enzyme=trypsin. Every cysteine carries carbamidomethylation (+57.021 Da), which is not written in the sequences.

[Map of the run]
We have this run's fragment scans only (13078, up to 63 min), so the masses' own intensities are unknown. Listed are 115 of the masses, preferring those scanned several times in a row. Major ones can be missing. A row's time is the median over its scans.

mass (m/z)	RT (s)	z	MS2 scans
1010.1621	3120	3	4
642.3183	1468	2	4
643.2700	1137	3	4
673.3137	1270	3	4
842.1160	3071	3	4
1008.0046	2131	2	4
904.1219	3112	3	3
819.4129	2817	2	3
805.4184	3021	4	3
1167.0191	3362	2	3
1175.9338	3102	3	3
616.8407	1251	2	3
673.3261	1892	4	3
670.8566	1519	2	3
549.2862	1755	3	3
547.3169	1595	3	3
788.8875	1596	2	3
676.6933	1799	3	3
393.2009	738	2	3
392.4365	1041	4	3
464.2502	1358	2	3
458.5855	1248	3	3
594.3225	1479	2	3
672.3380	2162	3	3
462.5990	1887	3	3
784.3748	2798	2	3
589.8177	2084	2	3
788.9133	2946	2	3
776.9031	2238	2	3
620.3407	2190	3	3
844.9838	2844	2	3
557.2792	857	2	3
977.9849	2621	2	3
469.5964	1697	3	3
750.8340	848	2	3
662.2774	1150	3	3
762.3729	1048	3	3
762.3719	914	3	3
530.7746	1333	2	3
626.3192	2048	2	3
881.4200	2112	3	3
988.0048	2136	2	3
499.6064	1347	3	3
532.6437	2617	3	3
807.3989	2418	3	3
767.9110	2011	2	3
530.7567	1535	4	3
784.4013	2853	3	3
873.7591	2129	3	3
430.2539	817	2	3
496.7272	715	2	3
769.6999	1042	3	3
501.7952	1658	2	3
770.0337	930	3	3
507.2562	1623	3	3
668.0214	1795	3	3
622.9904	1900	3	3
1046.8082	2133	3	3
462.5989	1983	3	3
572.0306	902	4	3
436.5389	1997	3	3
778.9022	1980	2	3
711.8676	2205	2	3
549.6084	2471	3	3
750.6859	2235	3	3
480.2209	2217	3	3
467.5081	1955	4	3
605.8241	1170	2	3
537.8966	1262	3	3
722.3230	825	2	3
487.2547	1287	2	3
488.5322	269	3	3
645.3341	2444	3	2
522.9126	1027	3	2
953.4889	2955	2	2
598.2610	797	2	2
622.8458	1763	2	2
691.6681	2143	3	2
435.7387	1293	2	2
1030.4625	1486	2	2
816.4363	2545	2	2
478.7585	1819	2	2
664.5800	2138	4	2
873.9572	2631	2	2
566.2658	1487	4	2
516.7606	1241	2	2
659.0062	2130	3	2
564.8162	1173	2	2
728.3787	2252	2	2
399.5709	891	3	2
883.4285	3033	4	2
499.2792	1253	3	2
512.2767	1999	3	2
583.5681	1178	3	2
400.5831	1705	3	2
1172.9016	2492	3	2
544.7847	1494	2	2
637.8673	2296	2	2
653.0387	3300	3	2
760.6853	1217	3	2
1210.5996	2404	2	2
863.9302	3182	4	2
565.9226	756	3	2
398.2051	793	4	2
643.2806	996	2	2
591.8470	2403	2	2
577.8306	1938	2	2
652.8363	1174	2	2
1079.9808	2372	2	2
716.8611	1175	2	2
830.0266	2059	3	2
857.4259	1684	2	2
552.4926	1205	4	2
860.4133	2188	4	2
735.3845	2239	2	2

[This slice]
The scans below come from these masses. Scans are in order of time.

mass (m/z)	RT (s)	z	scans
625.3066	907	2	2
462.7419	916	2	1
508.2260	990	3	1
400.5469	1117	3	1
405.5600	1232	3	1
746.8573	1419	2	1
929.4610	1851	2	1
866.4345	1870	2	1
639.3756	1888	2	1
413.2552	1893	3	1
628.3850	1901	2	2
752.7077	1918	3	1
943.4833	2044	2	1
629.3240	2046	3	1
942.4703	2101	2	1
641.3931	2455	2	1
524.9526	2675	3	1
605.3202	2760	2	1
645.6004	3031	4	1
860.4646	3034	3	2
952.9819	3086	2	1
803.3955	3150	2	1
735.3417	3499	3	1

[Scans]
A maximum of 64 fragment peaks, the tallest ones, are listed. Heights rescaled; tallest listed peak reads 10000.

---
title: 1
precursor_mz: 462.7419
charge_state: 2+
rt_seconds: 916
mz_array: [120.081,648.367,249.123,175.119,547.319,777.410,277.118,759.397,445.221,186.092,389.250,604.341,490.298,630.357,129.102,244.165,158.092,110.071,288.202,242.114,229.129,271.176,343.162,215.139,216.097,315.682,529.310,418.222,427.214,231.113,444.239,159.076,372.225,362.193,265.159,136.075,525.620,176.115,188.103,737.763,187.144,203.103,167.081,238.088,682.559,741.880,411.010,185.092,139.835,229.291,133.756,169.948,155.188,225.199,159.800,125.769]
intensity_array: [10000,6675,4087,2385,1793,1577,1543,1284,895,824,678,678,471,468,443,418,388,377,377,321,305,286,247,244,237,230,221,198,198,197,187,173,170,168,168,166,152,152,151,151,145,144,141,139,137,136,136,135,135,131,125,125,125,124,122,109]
Top hit: FETGTTLR
Confidence: almost certain, 99%
Ion assignments: 120.08 = immonium F, 648.37 = y6, 249.12 = a2, 175.12 = y1, 547.32 = y5, 777.41 = y7, 277.12 = b2, 759.40 = y7-18, 389.25 = y3, 490.30 = y4, 630.36 = y6-18, 158.09 = y1-17, 288.20 = y2, 271.18 = y2-17, 215.14 = TL internal, 315.68 = y6-18^2+, 529.31 = y5-18, 159.08 = TG internal, 372.23 = y3-17, 265.16 = y5-18^2+, 187.14 = TL-28 internal, 203.10 = TT internal, 185.09 = TT-18 internal

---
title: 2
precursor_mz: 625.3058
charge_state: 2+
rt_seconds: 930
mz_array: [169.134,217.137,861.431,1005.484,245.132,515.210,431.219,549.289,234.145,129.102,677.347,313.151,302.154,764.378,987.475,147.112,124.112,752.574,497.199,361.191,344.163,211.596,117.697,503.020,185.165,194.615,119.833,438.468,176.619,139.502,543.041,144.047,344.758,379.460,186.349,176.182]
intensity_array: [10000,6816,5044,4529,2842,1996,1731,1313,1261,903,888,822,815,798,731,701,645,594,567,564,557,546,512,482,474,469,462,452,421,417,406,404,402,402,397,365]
Top hit: LMGSPSQSDISK
Confidence: almost certain, 99%
Ion assignments: 217.14 = a2, 861.43 = y8, 1005.48 = y10, 245.13 = b2, 515.21 = PSQSD internal, 431.22 = y8^2+, 549.29 = y5, 234.15 = y2, 129.10 = y1-18, 677.35 = y6, 313.15 = PSQ internal, 302.15 = b3, 764.38 = y7, 987.48 = y10-18, 147.11 = y1

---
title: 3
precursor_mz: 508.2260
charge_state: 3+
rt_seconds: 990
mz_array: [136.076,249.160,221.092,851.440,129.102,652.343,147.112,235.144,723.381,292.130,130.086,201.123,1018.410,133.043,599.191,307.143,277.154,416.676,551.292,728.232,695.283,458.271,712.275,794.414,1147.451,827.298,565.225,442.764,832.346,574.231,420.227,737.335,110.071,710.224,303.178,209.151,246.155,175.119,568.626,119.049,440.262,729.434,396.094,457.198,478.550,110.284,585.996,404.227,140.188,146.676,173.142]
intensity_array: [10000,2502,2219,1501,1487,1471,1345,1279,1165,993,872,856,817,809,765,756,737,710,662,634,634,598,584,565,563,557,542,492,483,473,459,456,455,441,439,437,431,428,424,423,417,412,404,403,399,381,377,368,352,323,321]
Top hit: LYVEGEHCDICK
Confidence: almost certain, 99%
Ion assignments: 136.08 = immonium Y, 249.16 = a2, 129.10 = y1-18, 147.11 = y1, 130.09 = y1-17, 1018.41 = y8, 133.04 = immonium C(cam), 307.14 = y2, 277.15 = b2, 416.68 = y6^2+, 695.28 = y5, 1147.45 = y9, 565.23 = y9-18^2+, 832.35 = y6, 574.23 = y9^2+, 420.23 = y3, 110.07 = immonium H

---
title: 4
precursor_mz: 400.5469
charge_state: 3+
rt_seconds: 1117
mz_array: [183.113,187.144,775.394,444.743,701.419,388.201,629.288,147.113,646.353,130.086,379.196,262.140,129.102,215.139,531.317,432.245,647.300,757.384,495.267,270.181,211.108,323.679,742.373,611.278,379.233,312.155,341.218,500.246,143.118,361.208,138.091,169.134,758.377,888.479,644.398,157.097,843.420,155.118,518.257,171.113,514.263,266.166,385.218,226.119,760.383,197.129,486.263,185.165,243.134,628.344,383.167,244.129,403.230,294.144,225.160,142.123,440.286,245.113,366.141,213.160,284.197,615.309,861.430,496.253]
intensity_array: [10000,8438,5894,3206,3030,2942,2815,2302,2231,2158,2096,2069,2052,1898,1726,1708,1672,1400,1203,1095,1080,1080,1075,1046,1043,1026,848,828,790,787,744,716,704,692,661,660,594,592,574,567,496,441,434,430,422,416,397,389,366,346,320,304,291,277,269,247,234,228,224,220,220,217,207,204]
Top hit: E(-h2o)VTLEDRLDK
Confidence: more likely than not, 65%
Alternatives: EVT(-h2o)LEDRLDK (less likely, 25%)
The peaks do not settle the modification site.
Ion assignments (best match): 183.11 = a2, 187.14 = TL-28 internal, 775.39 = y6, 444.74 = y7^2+, 388.20 = y6^2+, 147.11 = y1, 646.35 = y5, 130.09 = y1-17, 379.20 = y6-18^2+, 262.14 = y2, 129.10 = y1-18, 215.14 = TL internal, 757.38 = y6-18, 495.27 = y8^2+, 211.11 = b2, 323.68 = y5^2+, 312.16 = b3, 500.25 = DRLD internal, 888.48 = y7, 518.26 = b9-18^2+, 514.26 = LEDR internal, 266.17 = y4^2+, 385.22 = DRL internal, 197.13 = TL-18 internal, 486.26 = y8-18^2+, 243.13 = LE internal, 628.34 = y5-18, 244.13 = y2-18, 294.14 = b3-18, 245.11 = y2-17

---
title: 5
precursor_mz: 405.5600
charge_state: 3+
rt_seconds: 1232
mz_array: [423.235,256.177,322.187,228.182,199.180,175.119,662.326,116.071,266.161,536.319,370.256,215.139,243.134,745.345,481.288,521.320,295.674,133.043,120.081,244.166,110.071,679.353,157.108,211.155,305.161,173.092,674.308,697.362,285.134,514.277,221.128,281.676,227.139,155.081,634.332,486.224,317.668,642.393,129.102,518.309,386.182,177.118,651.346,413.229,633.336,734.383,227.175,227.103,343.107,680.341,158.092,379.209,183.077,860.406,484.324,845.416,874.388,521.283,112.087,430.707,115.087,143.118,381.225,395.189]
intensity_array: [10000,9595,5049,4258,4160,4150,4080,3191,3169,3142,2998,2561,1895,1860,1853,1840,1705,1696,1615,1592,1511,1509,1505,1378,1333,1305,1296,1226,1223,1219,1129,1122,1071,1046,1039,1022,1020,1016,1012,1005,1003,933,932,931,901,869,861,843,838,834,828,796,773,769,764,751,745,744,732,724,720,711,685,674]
Top hit: RVPQT(-h2o)DLTFR
Confidence: more likely than not, 80%
Alternatives: RVPQTD(-h2o)LTFR (less likely, 10%)
The peaks do not settle the modification site.
Ion assignments (best match): 423.24 = y3, 256.18 = b2, 322.19 = y2, 228.18 = a2, 175.12 = y1, 662.33 = b6-17, 536.32 = y4, 215.14 = LT internal, 481.29 = b4, 120.08 = b2-17^2+, 679.35 = b6, 157.11 = y1-18, 305.16 = y2-17, 518.31 = y4-18, 177.12 = b3^2+, 651.35 = y5, 633.34 = y5-18, 734.38 = y6, 158.09 = y1-17, 845.42 = y7-17, 112.09 = immonium R-17

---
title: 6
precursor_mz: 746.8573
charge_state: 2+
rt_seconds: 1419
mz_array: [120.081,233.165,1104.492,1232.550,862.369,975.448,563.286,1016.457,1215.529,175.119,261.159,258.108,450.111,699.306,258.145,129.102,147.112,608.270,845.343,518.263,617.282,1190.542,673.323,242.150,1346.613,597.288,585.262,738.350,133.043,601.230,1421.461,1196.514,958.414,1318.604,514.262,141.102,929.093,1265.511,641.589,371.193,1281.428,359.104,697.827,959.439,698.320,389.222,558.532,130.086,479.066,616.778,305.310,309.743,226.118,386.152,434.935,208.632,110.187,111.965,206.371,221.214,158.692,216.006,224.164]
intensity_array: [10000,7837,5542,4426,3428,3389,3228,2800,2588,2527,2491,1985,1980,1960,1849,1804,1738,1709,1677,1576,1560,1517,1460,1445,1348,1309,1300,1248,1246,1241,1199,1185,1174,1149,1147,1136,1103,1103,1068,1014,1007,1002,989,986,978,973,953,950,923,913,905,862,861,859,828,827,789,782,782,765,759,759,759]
Top hit: none found

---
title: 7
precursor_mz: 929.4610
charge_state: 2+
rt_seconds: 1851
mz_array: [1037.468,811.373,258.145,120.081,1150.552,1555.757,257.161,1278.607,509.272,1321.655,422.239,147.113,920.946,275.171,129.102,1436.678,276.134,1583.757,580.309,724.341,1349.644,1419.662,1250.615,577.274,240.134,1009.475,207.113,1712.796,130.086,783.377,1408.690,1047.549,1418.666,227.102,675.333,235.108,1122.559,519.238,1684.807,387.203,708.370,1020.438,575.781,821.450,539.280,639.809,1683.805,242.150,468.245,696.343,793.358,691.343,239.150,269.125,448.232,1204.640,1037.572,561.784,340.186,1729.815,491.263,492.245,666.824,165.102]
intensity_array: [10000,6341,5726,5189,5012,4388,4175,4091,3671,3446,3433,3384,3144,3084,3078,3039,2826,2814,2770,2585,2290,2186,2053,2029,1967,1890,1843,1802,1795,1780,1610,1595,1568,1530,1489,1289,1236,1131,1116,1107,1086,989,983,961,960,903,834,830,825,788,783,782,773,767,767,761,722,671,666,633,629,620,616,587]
Top hit: RFGSEFSPELQASFQK
Confidence: almost certain, 99%
Ion assignments: 1037.47 = b9, 811.37 = b7, 258.15 = y2-17, 120.08 = immonium F, 1150.55 = b10, 1555.76 = a14, 257.16 = y2-18, 1278.61 = b11, 509.27 = y4, 1321.66 = a12, 422.24 = y3, 147.11 = y1, 920.95 = precursor-17^2+, 275.17 = y2, 129.10 = y1-18, 1436.68 = b13, 276.13 = FQ internal, 1583.76 = b14, 580.31 = y5, 724.34 = b6, 1349.64 = b12, 1419.66 = b13-17, 1250.62 = a11, 577.27 = b5, 1009.48 = a9, 207.11 = FS-28 internal, 130.09 = y1-17, 783.38 = b14-18^2+, 1408.69 = a13, 1047.55 = y9, 1418.67 = b13-18, 227.10 = PE internal, 675.33 = b12^2+, 235.11 = FS internal, 1122.56 = a10, 519.24 = b9^2+, 1684.81 = y15-18 isotope, 708.37 = y6, 1020.44 = b9-17, 575.78 = b10^2+, 821.45 = y7, 539.28 = PELQA internal, 639.81 = b11^2+, 1683.81 = y15-18, 242.15 = LQ internal, 468.25 = PELQ internal, 696.34 = a6, 793.36 = b7-18, 691.34 = y6-17, 448.23 = b4, 340.19 = PEL internal, 491.26 = y4-18, 492.25 = y4-17

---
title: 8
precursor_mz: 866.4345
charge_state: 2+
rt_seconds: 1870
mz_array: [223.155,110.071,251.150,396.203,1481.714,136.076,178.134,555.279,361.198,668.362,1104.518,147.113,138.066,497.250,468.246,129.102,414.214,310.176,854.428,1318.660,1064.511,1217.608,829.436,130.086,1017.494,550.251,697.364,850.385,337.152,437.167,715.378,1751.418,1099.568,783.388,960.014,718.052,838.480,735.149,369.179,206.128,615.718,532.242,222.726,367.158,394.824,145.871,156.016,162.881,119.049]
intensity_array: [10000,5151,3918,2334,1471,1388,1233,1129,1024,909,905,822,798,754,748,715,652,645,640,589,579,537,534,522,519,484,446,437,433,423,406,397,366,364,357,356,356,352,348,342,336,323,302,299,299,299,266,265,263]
Top hit: HIYTLSYADLSASYK
Confidence: almost certain, 99%
Ion assignments: 223.16 = a2, 110.07 = immonium H, 251.15 = b2, 396.20 = b3-18, 1481.71 = y13, 136.08 = immonium Y, 555.28 = y5, 668.36 = y6, 1104.52 = y10, 147.11 = y1, 497.25 = b4-18, 468.25 = y4, 129.10 = y1-18, 414.21 = b3, 310.18 = y2, 854.43 = y8, 1318.66 = y12, 1064.51 = b9, 1217.61 = y11, 130.09 = y1-17, 1017.49 = y9, 697.36 = b6-18, 437.17 = SYAD internal, 715.38 = b6, 783.39 = y7

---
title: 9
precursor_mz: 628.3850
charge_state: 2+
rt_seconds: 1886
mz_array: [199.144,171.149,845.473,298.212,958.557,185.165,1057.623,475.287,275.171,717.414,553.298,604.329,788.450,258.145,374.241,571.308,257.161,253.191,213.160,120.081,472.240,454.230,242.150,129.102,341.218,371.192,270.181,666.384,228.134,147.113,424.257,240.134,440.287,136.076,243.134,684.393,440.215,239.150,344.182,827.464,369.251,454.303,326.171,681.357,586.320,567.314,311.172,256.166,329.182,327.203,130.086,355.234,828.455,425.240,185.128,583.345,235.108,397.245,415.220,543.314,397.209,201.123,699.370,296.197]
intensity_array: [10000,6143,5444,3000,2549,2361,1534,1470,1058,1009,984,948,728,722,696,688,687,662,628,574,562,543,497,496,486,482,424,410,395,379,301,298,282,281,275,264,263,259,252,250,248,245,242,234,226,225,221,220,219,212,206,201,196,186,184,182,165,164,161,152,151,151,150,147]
Top hit: VVVIGALETVQK
Confidence: almost certain, 99%
Ion assignments: 199.14 = b2, 171.15 = a2, 845.47 = y8, 298.21 = b3, 958.56 = y9, 185.17 = VI-28 internal, 1057.62 = y10, 475.29 = y4, 275.17 = y2, 717.41 = y6, 604.33 = y5, 788.45 = y7, 258.15 = y2-17, 374.24 = y3, 257.16 = y2-18, 213.16 = VI internal, 242.15 = IGA internal, 129.10 = y1-18, 341.22 = VIGA internal, 371.19 = GALE internal, 270.18 = VIG internal, 228.13 = VQ internal, 147.11 = y1, 243.13 = LE internal, 344.18 = LET internal, 827.46 = y8-18, 369.25 = VVIG internal, 326.17 = LET-18 internal, 586.32 = y5-18, 311.17 = TVQ-18 internal, 329.18 = TVQ internal, 130.09 = y1-17, 355.23 = IGAL internal, 185.13 = AL internal, 415.22 = ALET internal, 201.12 = TV internal

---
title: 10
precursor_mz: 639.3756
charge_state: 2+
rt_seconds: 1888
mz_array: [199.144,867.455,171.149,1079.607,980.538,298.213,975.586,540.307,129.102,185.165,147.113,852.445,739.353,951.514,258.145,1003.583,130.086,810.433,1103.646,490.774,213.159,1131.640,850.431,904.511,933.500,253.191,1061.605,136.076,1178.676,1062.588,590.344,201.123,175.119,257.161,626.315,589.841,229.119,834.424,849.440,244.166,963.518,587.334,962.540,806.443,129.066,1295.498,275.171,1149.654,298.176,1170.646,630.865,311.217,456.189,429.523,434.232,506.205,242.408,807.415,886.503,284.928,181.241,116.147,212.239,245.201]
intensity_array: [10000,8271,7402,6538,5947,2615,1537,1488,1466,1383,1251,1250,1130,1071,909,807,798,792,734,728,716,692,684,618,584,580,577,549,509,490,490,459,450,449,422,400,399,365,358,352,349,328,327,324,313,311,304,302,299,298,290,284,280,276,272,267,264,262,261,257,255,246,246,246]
Compared with scan 9, this peptide measures about 21.98 Da heavier. Recurring here: that scan's b2, b3, y1 and y2. Shifted by that mass: that scan's y5 to 626.32, y7 to 810.43, y8 to 867.46, y9 to 980.54, y10 to 1079.61.
Top hit: VVVIGALETVQK and a sodium ion in place of a proton (+21.982 Da), position not fixed by the fragments
Confidence: highly likely, 90%
Ion assignments: 199.14 = b2, 867.46 = y8, 171.15 = a2, 1079.61 = y10, 980.54 = y9, 298.21 = b3, 975.59 = a10, 540.31 = y10^2+, 129.10 = y1-18, 185.17 = VI-28 internal, 147.11 = y1, 258.15 = y2-17, 1003.58 = b10, 130.09 = y1-17, 810.43 = y7, 1103.65 = a11, 490.77 = y9^2+, 213.16 = VI internal, 1131.64 = b11, 850.43 = y8-17, 904.51 = b9, 1061.61 = y10-18, 1178.68 = y11, 1062.59 = y10-17, 590.34 = y11^2+ isotope, 201.12 = TV internal, 257.16 = y2-18, 626.32 = y5, 589.84 = y11^2+, 849.44 = y8-18, 963.52 = y9-17, 129.07 = GA internal, 275.17 = y2, 630.87 = precursor-17^2+, 434.23 = y8^2+, 886.50 = b9-18

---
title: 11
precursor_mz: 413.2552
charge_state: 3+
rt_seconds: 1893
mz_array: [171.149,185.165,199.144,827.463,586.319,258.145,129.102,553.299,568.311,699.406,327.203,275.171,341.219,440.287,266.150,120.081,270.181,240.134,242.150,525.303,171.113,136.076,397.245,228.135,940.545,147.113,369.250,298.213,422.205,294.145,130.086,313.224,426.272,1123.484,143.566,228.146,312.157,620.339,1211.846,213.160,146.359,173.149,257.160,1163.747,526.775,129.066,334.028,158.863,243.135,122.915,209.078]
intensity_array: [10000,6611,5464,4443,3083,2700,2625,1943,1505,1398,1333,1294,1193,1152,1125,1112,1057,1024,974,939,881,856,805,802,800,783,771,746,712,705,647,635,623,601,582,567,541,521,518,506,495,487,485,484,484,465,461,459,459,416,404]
Compared with scan 9, the neutral mass is about 18.01 Da lighter. The peaks in common include that scan's b2, b3, y1 and y2. Shifted by that mass: scan 9's y5 to 586.32, y6 to 699.41, y8 to 827.46, y9 to 940.55.
Top hit: VVVIGALET(-h2o)VQK
Confidence: about even, 60%
Alternatives: VVVIGALE(-h2o)TVQK (less likely, 30%)
The peaks do not settle the modification site.
Ion assignments (best match): 171.15 = a2, 185.17 = VI-28 internal, 199.14 = b2, 827.46 = y8, 586.32 = y5, 258.15 = y2-17, 129.10 = y1-18, 568.31 = y5-18, 699.41 = y6, 275.17 = y2, 341.22 = VIGA internal, 270.18 = VIG internal, 242.15 = IGA internal, 171.11 = IG internal, 228.14 = VQ internal, 940.55 = y9, 147.11 = y1, 369.25 = VVIG internal, 298.21 = b3, 294.15 = ET(-h2o)V-18 internal, 130.09 = y1-17, 312.16 = ET(-h2o)V internal, 213.16 = VI internal, 257.16 = y2-18, 129.07 = GA internal, 243.14 = LE internal

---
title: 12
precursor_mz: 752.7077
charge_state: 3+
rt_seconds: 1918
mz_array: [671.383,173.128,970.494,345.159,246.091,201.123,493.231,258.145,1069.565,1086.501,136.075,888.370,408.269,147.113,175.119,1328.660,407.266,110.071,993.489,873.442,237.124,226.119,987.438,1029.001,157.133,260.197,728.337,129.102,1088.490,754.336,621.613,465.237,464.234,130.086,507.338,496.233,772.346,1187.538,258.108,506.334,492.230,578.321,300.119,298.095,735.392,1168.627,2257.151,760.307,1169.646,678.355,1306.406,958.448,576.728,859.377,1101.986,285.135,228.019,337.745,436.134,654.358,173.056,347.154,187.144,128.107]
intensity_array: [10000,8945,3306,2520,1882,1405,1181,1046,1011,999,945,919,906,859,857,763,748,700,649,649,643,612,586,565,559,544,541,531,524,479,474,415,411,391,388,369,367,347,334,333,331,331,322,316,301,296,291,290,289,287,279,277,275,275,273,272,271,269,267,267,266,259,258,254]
Top hit: SIGASVEFHCVVPSDPGTQLR
Confidence: highly likely, 90%
Ion assignments: 671.38 = y6, 173.13 = a2, 970.49 = y9, 201.12 = b2, 258.15 = b3, 1069.57 = y10, 175.12 = y1, 1328.66 = y12, 110.07 = immonium H, 873.44 = y8, 1088.49 = b10, 496.23 = HCVV internal, 300.12 = PSD internal, 298.10 = HC internal, 1168.63 = y11, 285.14 = FH internal, 654.36 = y6-17

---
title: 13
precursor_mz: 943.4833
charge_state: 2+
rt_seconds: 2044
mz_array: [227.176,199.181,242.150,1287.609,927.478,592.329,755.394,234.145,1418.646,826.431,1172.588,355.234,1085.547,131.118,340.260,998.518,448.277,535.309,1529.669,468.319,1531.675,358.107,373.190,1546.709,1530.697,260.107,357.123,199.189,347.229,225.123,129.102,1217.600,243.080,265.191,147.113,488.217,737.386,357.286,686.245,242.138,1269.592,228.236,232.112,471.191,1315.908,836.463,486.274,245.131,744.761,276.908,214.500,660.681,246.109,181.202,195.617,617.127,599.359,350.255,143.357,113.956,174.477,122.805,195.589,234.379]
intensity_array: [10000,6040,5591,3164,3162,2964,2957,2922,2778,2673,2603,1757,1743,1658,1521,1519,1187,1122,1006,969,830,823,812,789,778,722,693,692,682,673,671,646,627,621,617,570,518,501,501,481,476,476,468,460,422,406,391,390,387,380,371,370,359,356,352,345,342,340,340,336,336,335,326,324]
Top hit: LLLQMDSSATAYGSTISK
Confidence: almost certain, 99%
Ion assignments: 227.18 = b2, 199.18 = a2, 242.15 = LQ internal, 1287.61 = y13, 927.48 = y9, 592.33 = y6, 755.39 = y7, 234.15 = y2, 1418.65 = y14, 826.43 = y8, 1172.59 = y12, 355.23 = LLQ internal, 1085.55 = y11, 340.26 = b3, 998.52 = y10, 448.28 = y4, 535.31 = y5, 1529.67 = y15-17, 468.32 = b4, 373.19 = LQM internal, 1546.71 = y15, 260.11 = QM internal, 347.23 = y3, 129.10 = y1-18, 147.11 = y1, 488.22 = LQMD internal, 737.39 = y7-18, 1269.59 = y13-18, 232.11 = QM-28 internal, 486.27 = LLQM internal, 246.11 = SSA internal, 599.36 = b5

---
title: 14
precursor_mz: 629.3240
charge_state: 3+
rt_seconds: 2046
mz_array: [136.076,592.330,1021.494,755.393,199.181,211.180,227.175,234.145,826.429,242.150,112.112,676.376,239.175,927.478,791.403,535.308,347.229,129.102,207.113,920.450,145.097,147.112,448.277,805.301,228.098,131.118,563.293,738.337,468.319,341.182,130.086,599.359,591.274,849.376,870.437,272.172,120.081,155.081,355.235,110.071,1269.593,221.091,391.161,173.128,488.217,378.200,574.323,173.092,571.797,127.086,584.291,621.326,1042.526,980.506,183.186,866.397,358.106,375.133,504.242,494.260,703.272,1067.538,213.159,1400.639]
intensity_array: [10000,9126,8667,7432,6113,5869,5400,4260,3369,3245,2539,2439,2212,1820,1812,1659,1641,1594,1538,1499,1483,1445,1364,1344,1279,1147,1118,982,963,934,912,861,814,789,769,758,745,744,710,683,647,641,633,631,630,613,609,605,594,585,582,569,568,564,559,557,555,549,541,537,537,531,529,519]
The same neutral mass as scan 13, in a different charge state and at about the same time. Recurring here: scan 13's y2, y3, y4, y5, y6, y7, y8 and y9.
Top hit: LLLQMDSSATAYGSTISK
Confidence: almost certain, 99%
Ion assignments: 136.08 = immonium Y, 592.33 = y6, 755.39 = y7, 199.18 = a2, 227.18 = b2, 234.15 = y2, 826.43 = y8, 242.15 = LQ internal, 927.48 = y9, 535.31 = y5, 347.23 = y3, 129.10 = y1-18, 145.10 = AT-28 internal, 147.11 = y1, 448.28 = y4, 468.32 = b4, 130.09 = y1-17, 599.36 = b5, 870.44 = b8-18, 155.08 = AT-18 internal, 355.24 = LLQ internal, 1269.59 = y13-18, 221.09 = YG internal, 488.22 = LQMD internal, 378.20 = y7^2+, 574.32 = y6-18, 173.09 = AT internal, 1042.53 = b10-18, 980.51 = y10-18, 375.13 = QMD internal, 1067.54 = y11-18, 1400.64 = y14-18

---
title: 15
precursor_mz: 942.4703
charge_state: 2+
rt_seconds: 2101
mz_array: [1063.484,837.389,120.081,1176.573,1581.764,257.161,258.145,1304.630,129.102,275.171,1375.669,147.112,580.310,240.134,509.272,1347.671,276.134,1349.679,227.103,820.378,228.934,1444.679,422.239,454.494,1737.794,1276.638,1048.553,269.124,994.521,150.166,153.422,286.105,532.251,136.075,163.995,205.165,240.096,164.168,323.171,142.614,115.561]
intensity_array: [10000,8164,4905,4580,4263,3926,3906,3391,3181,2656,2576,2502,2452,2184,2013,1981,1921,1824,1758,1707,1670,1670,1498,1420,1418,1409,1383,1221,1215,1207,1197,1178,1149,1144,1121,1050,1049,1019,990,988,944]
Top hit: (+26)-RFGSEFSPELQASFQK
Confidence: about even, 50%
Ion assignments: 1063.48 = b9, 837.39 = b7, 120.08 = immonium F, 1176.57 = b10, 257.16 = y2-18, 258.15 = y2-17, 1304.63 = b11, 129.10 = y1-18, 275.17 = y2, 1375.67 = b12, 147.11 = y1, 580.31 = y5, 509.27 = y4, 1347.67 = a12, 276.13 = FQ internal, 227.10 = PE internal, 1444.68 = b13-18, 422.24 = y3, 1276.64 = a11, 532.25 = b9^2+

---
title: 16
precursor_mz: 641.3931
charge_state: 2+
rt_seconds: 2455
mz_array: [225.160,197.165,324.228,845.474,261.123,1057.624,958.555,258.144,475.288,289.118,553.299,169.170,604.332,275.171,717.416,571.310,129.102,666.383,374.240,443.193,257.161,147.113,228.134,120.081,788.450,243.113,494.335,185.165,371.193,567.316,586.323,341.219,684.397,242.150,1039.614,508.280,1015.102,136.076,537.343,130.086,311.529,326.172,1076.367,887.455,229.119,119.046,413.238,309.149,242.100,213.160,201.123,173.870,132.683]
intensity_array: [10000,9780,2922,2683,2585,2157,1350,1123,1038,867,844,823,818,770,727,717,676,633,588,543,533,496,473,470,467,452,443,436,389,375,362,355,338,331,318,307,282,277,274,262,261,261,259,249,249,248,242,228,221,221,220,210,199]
Against scan 9, this peptide measures about 26.02 Da heavier. Recurring here: scan 9's y3, y4, y5, y6, y7, y8, y9 and y10. Shifted by that mass: scan 9's b2 to 225.16, b3 to 324.23.
Top hit: (+26)-VVVIGALETVQK
Confidence: more likely than not, 80%
Ion assignments: 225.16 = b2, 197.17 = a2, 324.23 = b3, 845.47 = y8, 1057.62 = y10, 958.56 = y9, 258.14 = y2-17, 475.29 = y4, 604.33 = y5, 275.17 = y2, 717.42 = y6, 129.10 = y1-18, 374.24 = y3, 257.16 = y2-18, 147.11 = y1, 228.13 = VQ internal, 788.45 = y7, 494.34 = b5, 185.17 = VI-28 internal, 371.19 = GALE internal, 586.32 = y5-18, 341.22 = VIGA internal, 242.15 = IGA internal, 1039.61 = y10-18, 130.09 = y1-17, 213.16 = VI internal, 201.12 = TV internal

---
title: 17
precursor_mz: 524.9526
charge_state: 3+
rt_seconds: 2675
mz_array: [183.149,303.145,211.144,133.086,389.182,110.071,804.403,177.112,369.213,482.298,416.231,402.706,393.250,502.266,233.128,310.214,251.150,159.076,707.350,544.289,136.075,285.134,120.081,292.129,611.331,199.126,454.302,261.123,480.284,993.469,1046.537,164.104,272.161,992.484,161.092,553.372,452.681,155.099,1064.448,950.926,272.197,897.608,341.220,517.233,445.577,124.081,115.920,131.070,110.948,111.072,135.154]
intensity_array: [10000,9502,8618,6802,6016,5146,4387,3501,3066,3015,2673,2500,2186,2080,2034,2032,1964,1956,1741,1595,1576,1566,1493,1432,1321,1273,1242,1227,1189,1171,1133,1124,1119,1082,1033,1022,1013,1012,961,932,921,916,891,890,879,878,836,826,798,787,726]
Top hit: TGIPIVTSPYQIHF
Confidence: almost certain, 99%
Ion assignments: 303.15 = y2, 389.18 = PYQ internal, 110.07 = immonium H, 804.40 = y6, 369.21 = b4, 482.30 = b5, 416.23 = y3, 402.71 = y6^2+, 502.27 = PYQI internal, 310.21 = PIV internal, 159.08 = b2, 707.35 = y5, 544.29 = y4, 136.08 = immonium Y, 285.13 = y2-18, 120.08 = immonium F, 454.30 = a5, 272.16 = b3, 992.48 = y8, 341.22 = a4

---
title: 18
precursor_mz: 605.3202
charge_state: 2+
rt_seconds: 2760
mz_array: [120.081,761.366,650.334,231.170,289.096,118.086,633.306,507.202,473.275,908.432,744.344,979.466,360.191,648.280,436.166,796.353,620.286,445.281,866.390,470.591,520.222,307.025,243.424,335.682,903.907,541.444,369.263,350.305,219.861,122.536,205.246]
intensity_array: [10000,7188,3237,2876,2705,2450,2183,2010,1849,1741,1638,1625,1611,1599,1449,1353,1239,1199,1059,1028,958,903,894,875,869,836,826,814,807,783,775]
Top hit: LPYVCQFAIV
Confidence: almost certain, 99%
Ion assignments: 120.08 = immonium F, 761.37 = b6, 231.17 = y2, 289.10 = CQ internal, 118.09 = y1, 633.31 = b5, 507.20 = CQFA internal, 473.28 = b4, 908.43 = b7, 744.34 = b6-17, 979.47 = b8, 360.19 = PYV internal, 648.28 = PYVCQ internal, 436.17 = CQF internal, 445.28 = a4, 520.22 = PYVC internal

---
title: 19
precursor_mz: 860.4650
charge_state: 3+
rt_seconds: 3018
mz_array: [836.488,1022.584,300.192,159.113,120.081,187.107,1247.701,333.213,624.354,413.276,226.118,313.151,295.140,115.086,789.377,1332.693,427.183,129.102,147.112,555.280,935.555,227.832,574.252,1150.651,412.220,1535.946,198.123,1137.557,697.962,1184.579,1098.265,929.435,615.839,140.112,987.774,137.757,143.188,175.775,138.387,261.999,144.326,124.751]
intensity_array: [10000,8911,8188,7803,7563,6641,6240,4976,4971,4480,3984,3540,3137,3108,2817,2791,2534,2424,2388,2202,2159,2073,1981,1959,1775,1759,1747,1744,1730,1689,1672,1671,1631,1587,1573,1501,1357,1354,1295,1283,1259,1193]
Top hit: SVLLMKPEAEFSPQSVYNLLSVK
Confidence: highly likely, 90%
Ion assignments: 836.49 = y7, 1022.58 = y9, 300.19 = b3, 159.11 = a2, 120.08 = immonium F, 187.11 = b2, 1247.70 = y11, 333.21 = y3, 624.35 = y11^2+, 413.28 = b4, 226.12 = PQ internal, 313.15 = SPQ internal, 295.14 = SPQ-18 internal, 1332.69 = b12, 427.18 = PEAE internal, 129.10 = y1-18, 147.11 = y1, 935.56 = y8, 574.25 = PEAEF internal, 1150.65 = y10, 412.22 = PQSV internal, 198.12 = PQ-28 internal, 615.84 = y11-17^2+

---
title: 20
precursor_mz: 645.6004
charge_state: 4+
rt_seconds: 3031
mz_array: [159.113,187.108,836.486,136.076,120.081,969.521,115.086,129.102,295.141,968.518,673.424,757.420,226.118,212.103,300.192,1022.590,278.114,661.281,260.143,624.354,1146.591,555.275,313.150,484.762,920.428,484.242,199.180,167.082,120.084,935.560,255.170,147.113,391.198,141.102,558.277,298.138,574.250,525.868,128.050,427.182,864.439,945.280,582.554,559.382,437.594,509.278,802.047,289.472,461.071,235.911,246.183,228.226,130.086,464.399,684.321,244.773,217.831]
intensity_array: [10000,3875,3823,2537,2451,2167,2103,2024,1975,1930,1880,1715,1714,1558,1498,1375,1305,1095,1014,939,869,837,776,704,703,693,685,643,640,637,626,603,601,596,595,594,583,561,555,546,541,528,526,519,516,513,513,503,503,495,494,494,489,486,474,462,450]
The same neutral mass as scan 19, at another charge and at about the same time. Shared peaks include scan 19's b2, b3, y1, y7, y8, y9 and y11^2+.
Top hit: SVLLMKPEAEFSPQSVYNLLSVK
Confidence: highly likely, 90%
Ion assignments: 159.11 = a2, 187.11 = b2, 836.49 = y7, 136.08 = immonium Y, 120.08 = immonium F, 129.10 = y1-18, 295.14 = SPQ-18 internal, 673.42 = y6, 226.12 = PQ internal, 300.19 = b3, 1022.59 = y9, 278.11 = YN internal, 661.28 = PEAEFS internal, 260.14 = MK internal, 624.35 = y11^2+, 313.15 = SPQ internal, 935.56 = y8, 147.11 = y1, 391.20 = YNL internal, 298.14 = PEA internal, 574.25 = PEAEF internal, 427.18 = PEAE internal, 559.38 = y5, 246.18 = y2, 130.09 = y1-17
Likely also present: APSAEVEMTAYVILAHVTAQPAPNPEDLKR [z=5] - 555.28 = b6, 684.32 = b7, 757.42 = y6, 968.52 = y8

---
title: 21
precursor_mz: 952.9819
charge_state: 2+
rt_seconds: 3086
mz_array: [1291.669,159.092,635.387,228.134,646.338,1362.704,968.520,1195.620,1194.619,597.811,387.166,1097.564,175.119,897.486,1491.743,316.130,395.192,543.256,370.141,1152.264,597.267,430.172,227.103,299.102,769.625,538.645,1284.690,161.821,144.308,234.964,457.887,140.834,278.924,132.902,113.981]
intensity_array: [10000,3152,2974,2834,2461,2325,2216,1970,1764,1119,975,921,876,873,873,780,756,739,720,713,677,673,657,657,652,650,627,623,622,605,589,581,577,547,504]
Top hit: LNWEAPPEAFDSFLLR
Confidence: almost certain, 99%
Ion assignments: 1291.67 = y11, 159.09 = immonium W, 635.39 = y5, 228.13 = b2, 646.34 = y11^2+, 1362.70 = y12, 968.52 = y8, 1195.62 = y10 isotope, 1194.62 = y10, 597.81 = y10^2+, 387.17 = WEA internal, 1097.56 = y9, 175.12 = y1, 897.49 = y7, 1491.74 = y13, 316.13 = WE internal, 395.19 = EAPP internal, 543.26 = b4, 597.27 = b5-17, 430.17 = NWE internal, 227.10 = PE internal

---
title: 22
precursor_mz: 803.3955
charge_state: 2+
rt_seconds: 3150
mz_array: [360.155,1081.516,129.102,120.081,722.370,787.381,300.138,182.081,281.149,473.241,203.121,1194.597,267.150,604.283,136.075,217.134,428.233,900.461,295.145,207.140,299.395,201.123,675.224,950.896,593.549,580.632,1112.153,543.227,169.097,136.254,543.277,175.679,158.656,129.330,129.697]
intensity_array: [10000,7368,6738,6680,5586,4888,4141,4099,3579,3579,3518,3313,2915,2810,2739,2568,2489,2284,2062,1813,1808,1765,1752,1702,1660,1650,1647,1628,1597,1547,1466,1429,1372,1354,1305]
Top hit: FFKPAMPFDLMVY
Confidence: almost certain, 99%
Ion assignments: 360.16 = PFD internal, 1081.52 = b9, 120.08 = immonium F, 722.37 = b6, 300.14 = PAM internal, 182.08 = y1, 281.15 = y2, 473.24 = PFDL internal, 1194.60 = b10, 267.15 = a2, 604.28 = PFDLM internal, 136.08 = immonium Y, 428.23 = KPAM internal, 295.15 = b2, 169.10 = PA internal

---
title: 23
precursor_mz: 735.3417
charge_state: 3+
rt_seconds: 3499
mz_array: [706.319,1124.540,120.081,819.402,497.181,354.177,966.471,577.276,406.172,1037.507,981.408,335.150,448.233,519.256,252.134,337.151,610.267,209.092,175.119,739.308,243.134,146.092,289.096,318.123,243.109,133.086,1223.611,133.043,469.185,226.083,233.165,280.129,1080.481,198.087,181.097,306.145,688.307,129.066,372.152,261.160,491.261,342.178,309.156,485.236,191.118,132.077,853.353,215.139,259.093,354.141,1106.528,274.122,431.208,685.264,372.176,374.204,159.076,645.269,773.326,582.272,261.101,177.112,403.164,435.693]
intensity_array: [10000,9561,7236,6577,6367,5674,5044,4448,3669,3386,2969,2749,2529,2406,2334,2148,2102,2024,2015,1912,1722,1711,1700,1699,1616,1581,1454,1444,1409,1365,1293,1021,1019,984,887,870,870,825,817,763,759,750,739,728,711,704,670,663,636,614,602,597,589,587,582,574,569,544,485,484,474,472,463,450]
Top hit: (pyro)-QPAGCLENQVSAFLEEICR
Confidence: almost certain, 99%
Ion assignments: 706.32 = y5, 1124.54 = y9, 120.08 = immonium F, 819.40 = y6, 497.18 = b5, 966.47 = y7, 577.28 = y4, 1037.51 = y8, 981.41 = b9, 335.15 = y2, 448.23 = y3, 519.26 = y8^2+, 252.13 = a3, 337.15 = b4, 610.27 = b6, 209.09 = b2, 175.12 = y1, 739.31 = b7, 243.13 = LE internal, 289.10 = AGC internal, 318.12 = y2-17, 243.11 = NQ internal, 1223.61 = y10, 133.04 = immonium C(cam), 469.19 = a5, 233.17 = FL-28 internal, 280.13 = b3, 1080.48 = b10, 181.10 = a2, 306.15 = SAF internal, 688.31 = y5-18, 129.07 = AG internal, 372.15 = ENQ internal, 261.16 = FL internal, 342.18 = NQV internal, 309.16 = a4, 485.24 = LENQ internal, 853.35 = b8, 215.14 = LE-28 internal, 259.09 = EE internal, 354.14 = ENQ-18 internal, 1106.53 = y9-18, 274.12 = CL internal, 431.21 = y3-17, 372.18 = LEE internal, 159.08 = SA internal, 582.27 = a6, 403.16 = CLE internal

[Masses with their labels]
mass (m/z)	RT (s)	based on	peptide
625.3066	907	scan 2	LMGSPSQSDISK
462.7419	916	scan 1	FETGTTLR
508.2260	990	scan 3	LYVEGEHCDICK
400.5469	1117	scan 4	E(-h2o)VTLEDRLDK (site uncertain)
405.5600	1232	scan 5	RVPQT(-h2o)DLTFR (site uncertain)
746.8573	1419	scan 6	no label
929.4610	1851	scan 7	RFGSEFSPELQASFQK
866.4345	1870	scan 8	HIYTLSYADLSASYK
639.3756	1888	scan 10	VVVIGALETVQK, carrying a sodium ion in place of a proton (+21.982 Da) at an undetermined site
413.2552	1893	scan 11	VVVIGALET(-h2o)VQK (site uncertain)
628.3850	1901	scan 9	VVVIGALETVQK
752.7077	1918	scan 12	SIGASVEFHCVVPSDPGTQLR
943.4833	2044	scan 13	LLLQMDSSATAYGSTISK
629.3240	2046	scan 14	LLLQMDSSATAYGSTISK
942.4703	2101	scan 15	(+26)-RFGSEFSPELQASFQK (only a guess)
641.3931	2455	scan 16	(+26)-VVVIGALETVQK (uncertain)
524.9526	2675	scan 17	TGIPIVTSPYQIHF
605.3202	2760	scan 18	LPYVCQFAIV
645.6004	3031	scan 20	SVLLMKPEAEFSPQSVYNLLSVK
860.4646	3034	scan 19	SVLLMKPEAEFSPQSVYNLLSVK
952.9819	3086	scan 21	LNWEAPPEAFDSFLLR
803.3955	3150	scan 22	FFKPAMPFDLMVY
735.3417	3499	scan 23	(pyro)-QPAGCLENQVSAFLEEICR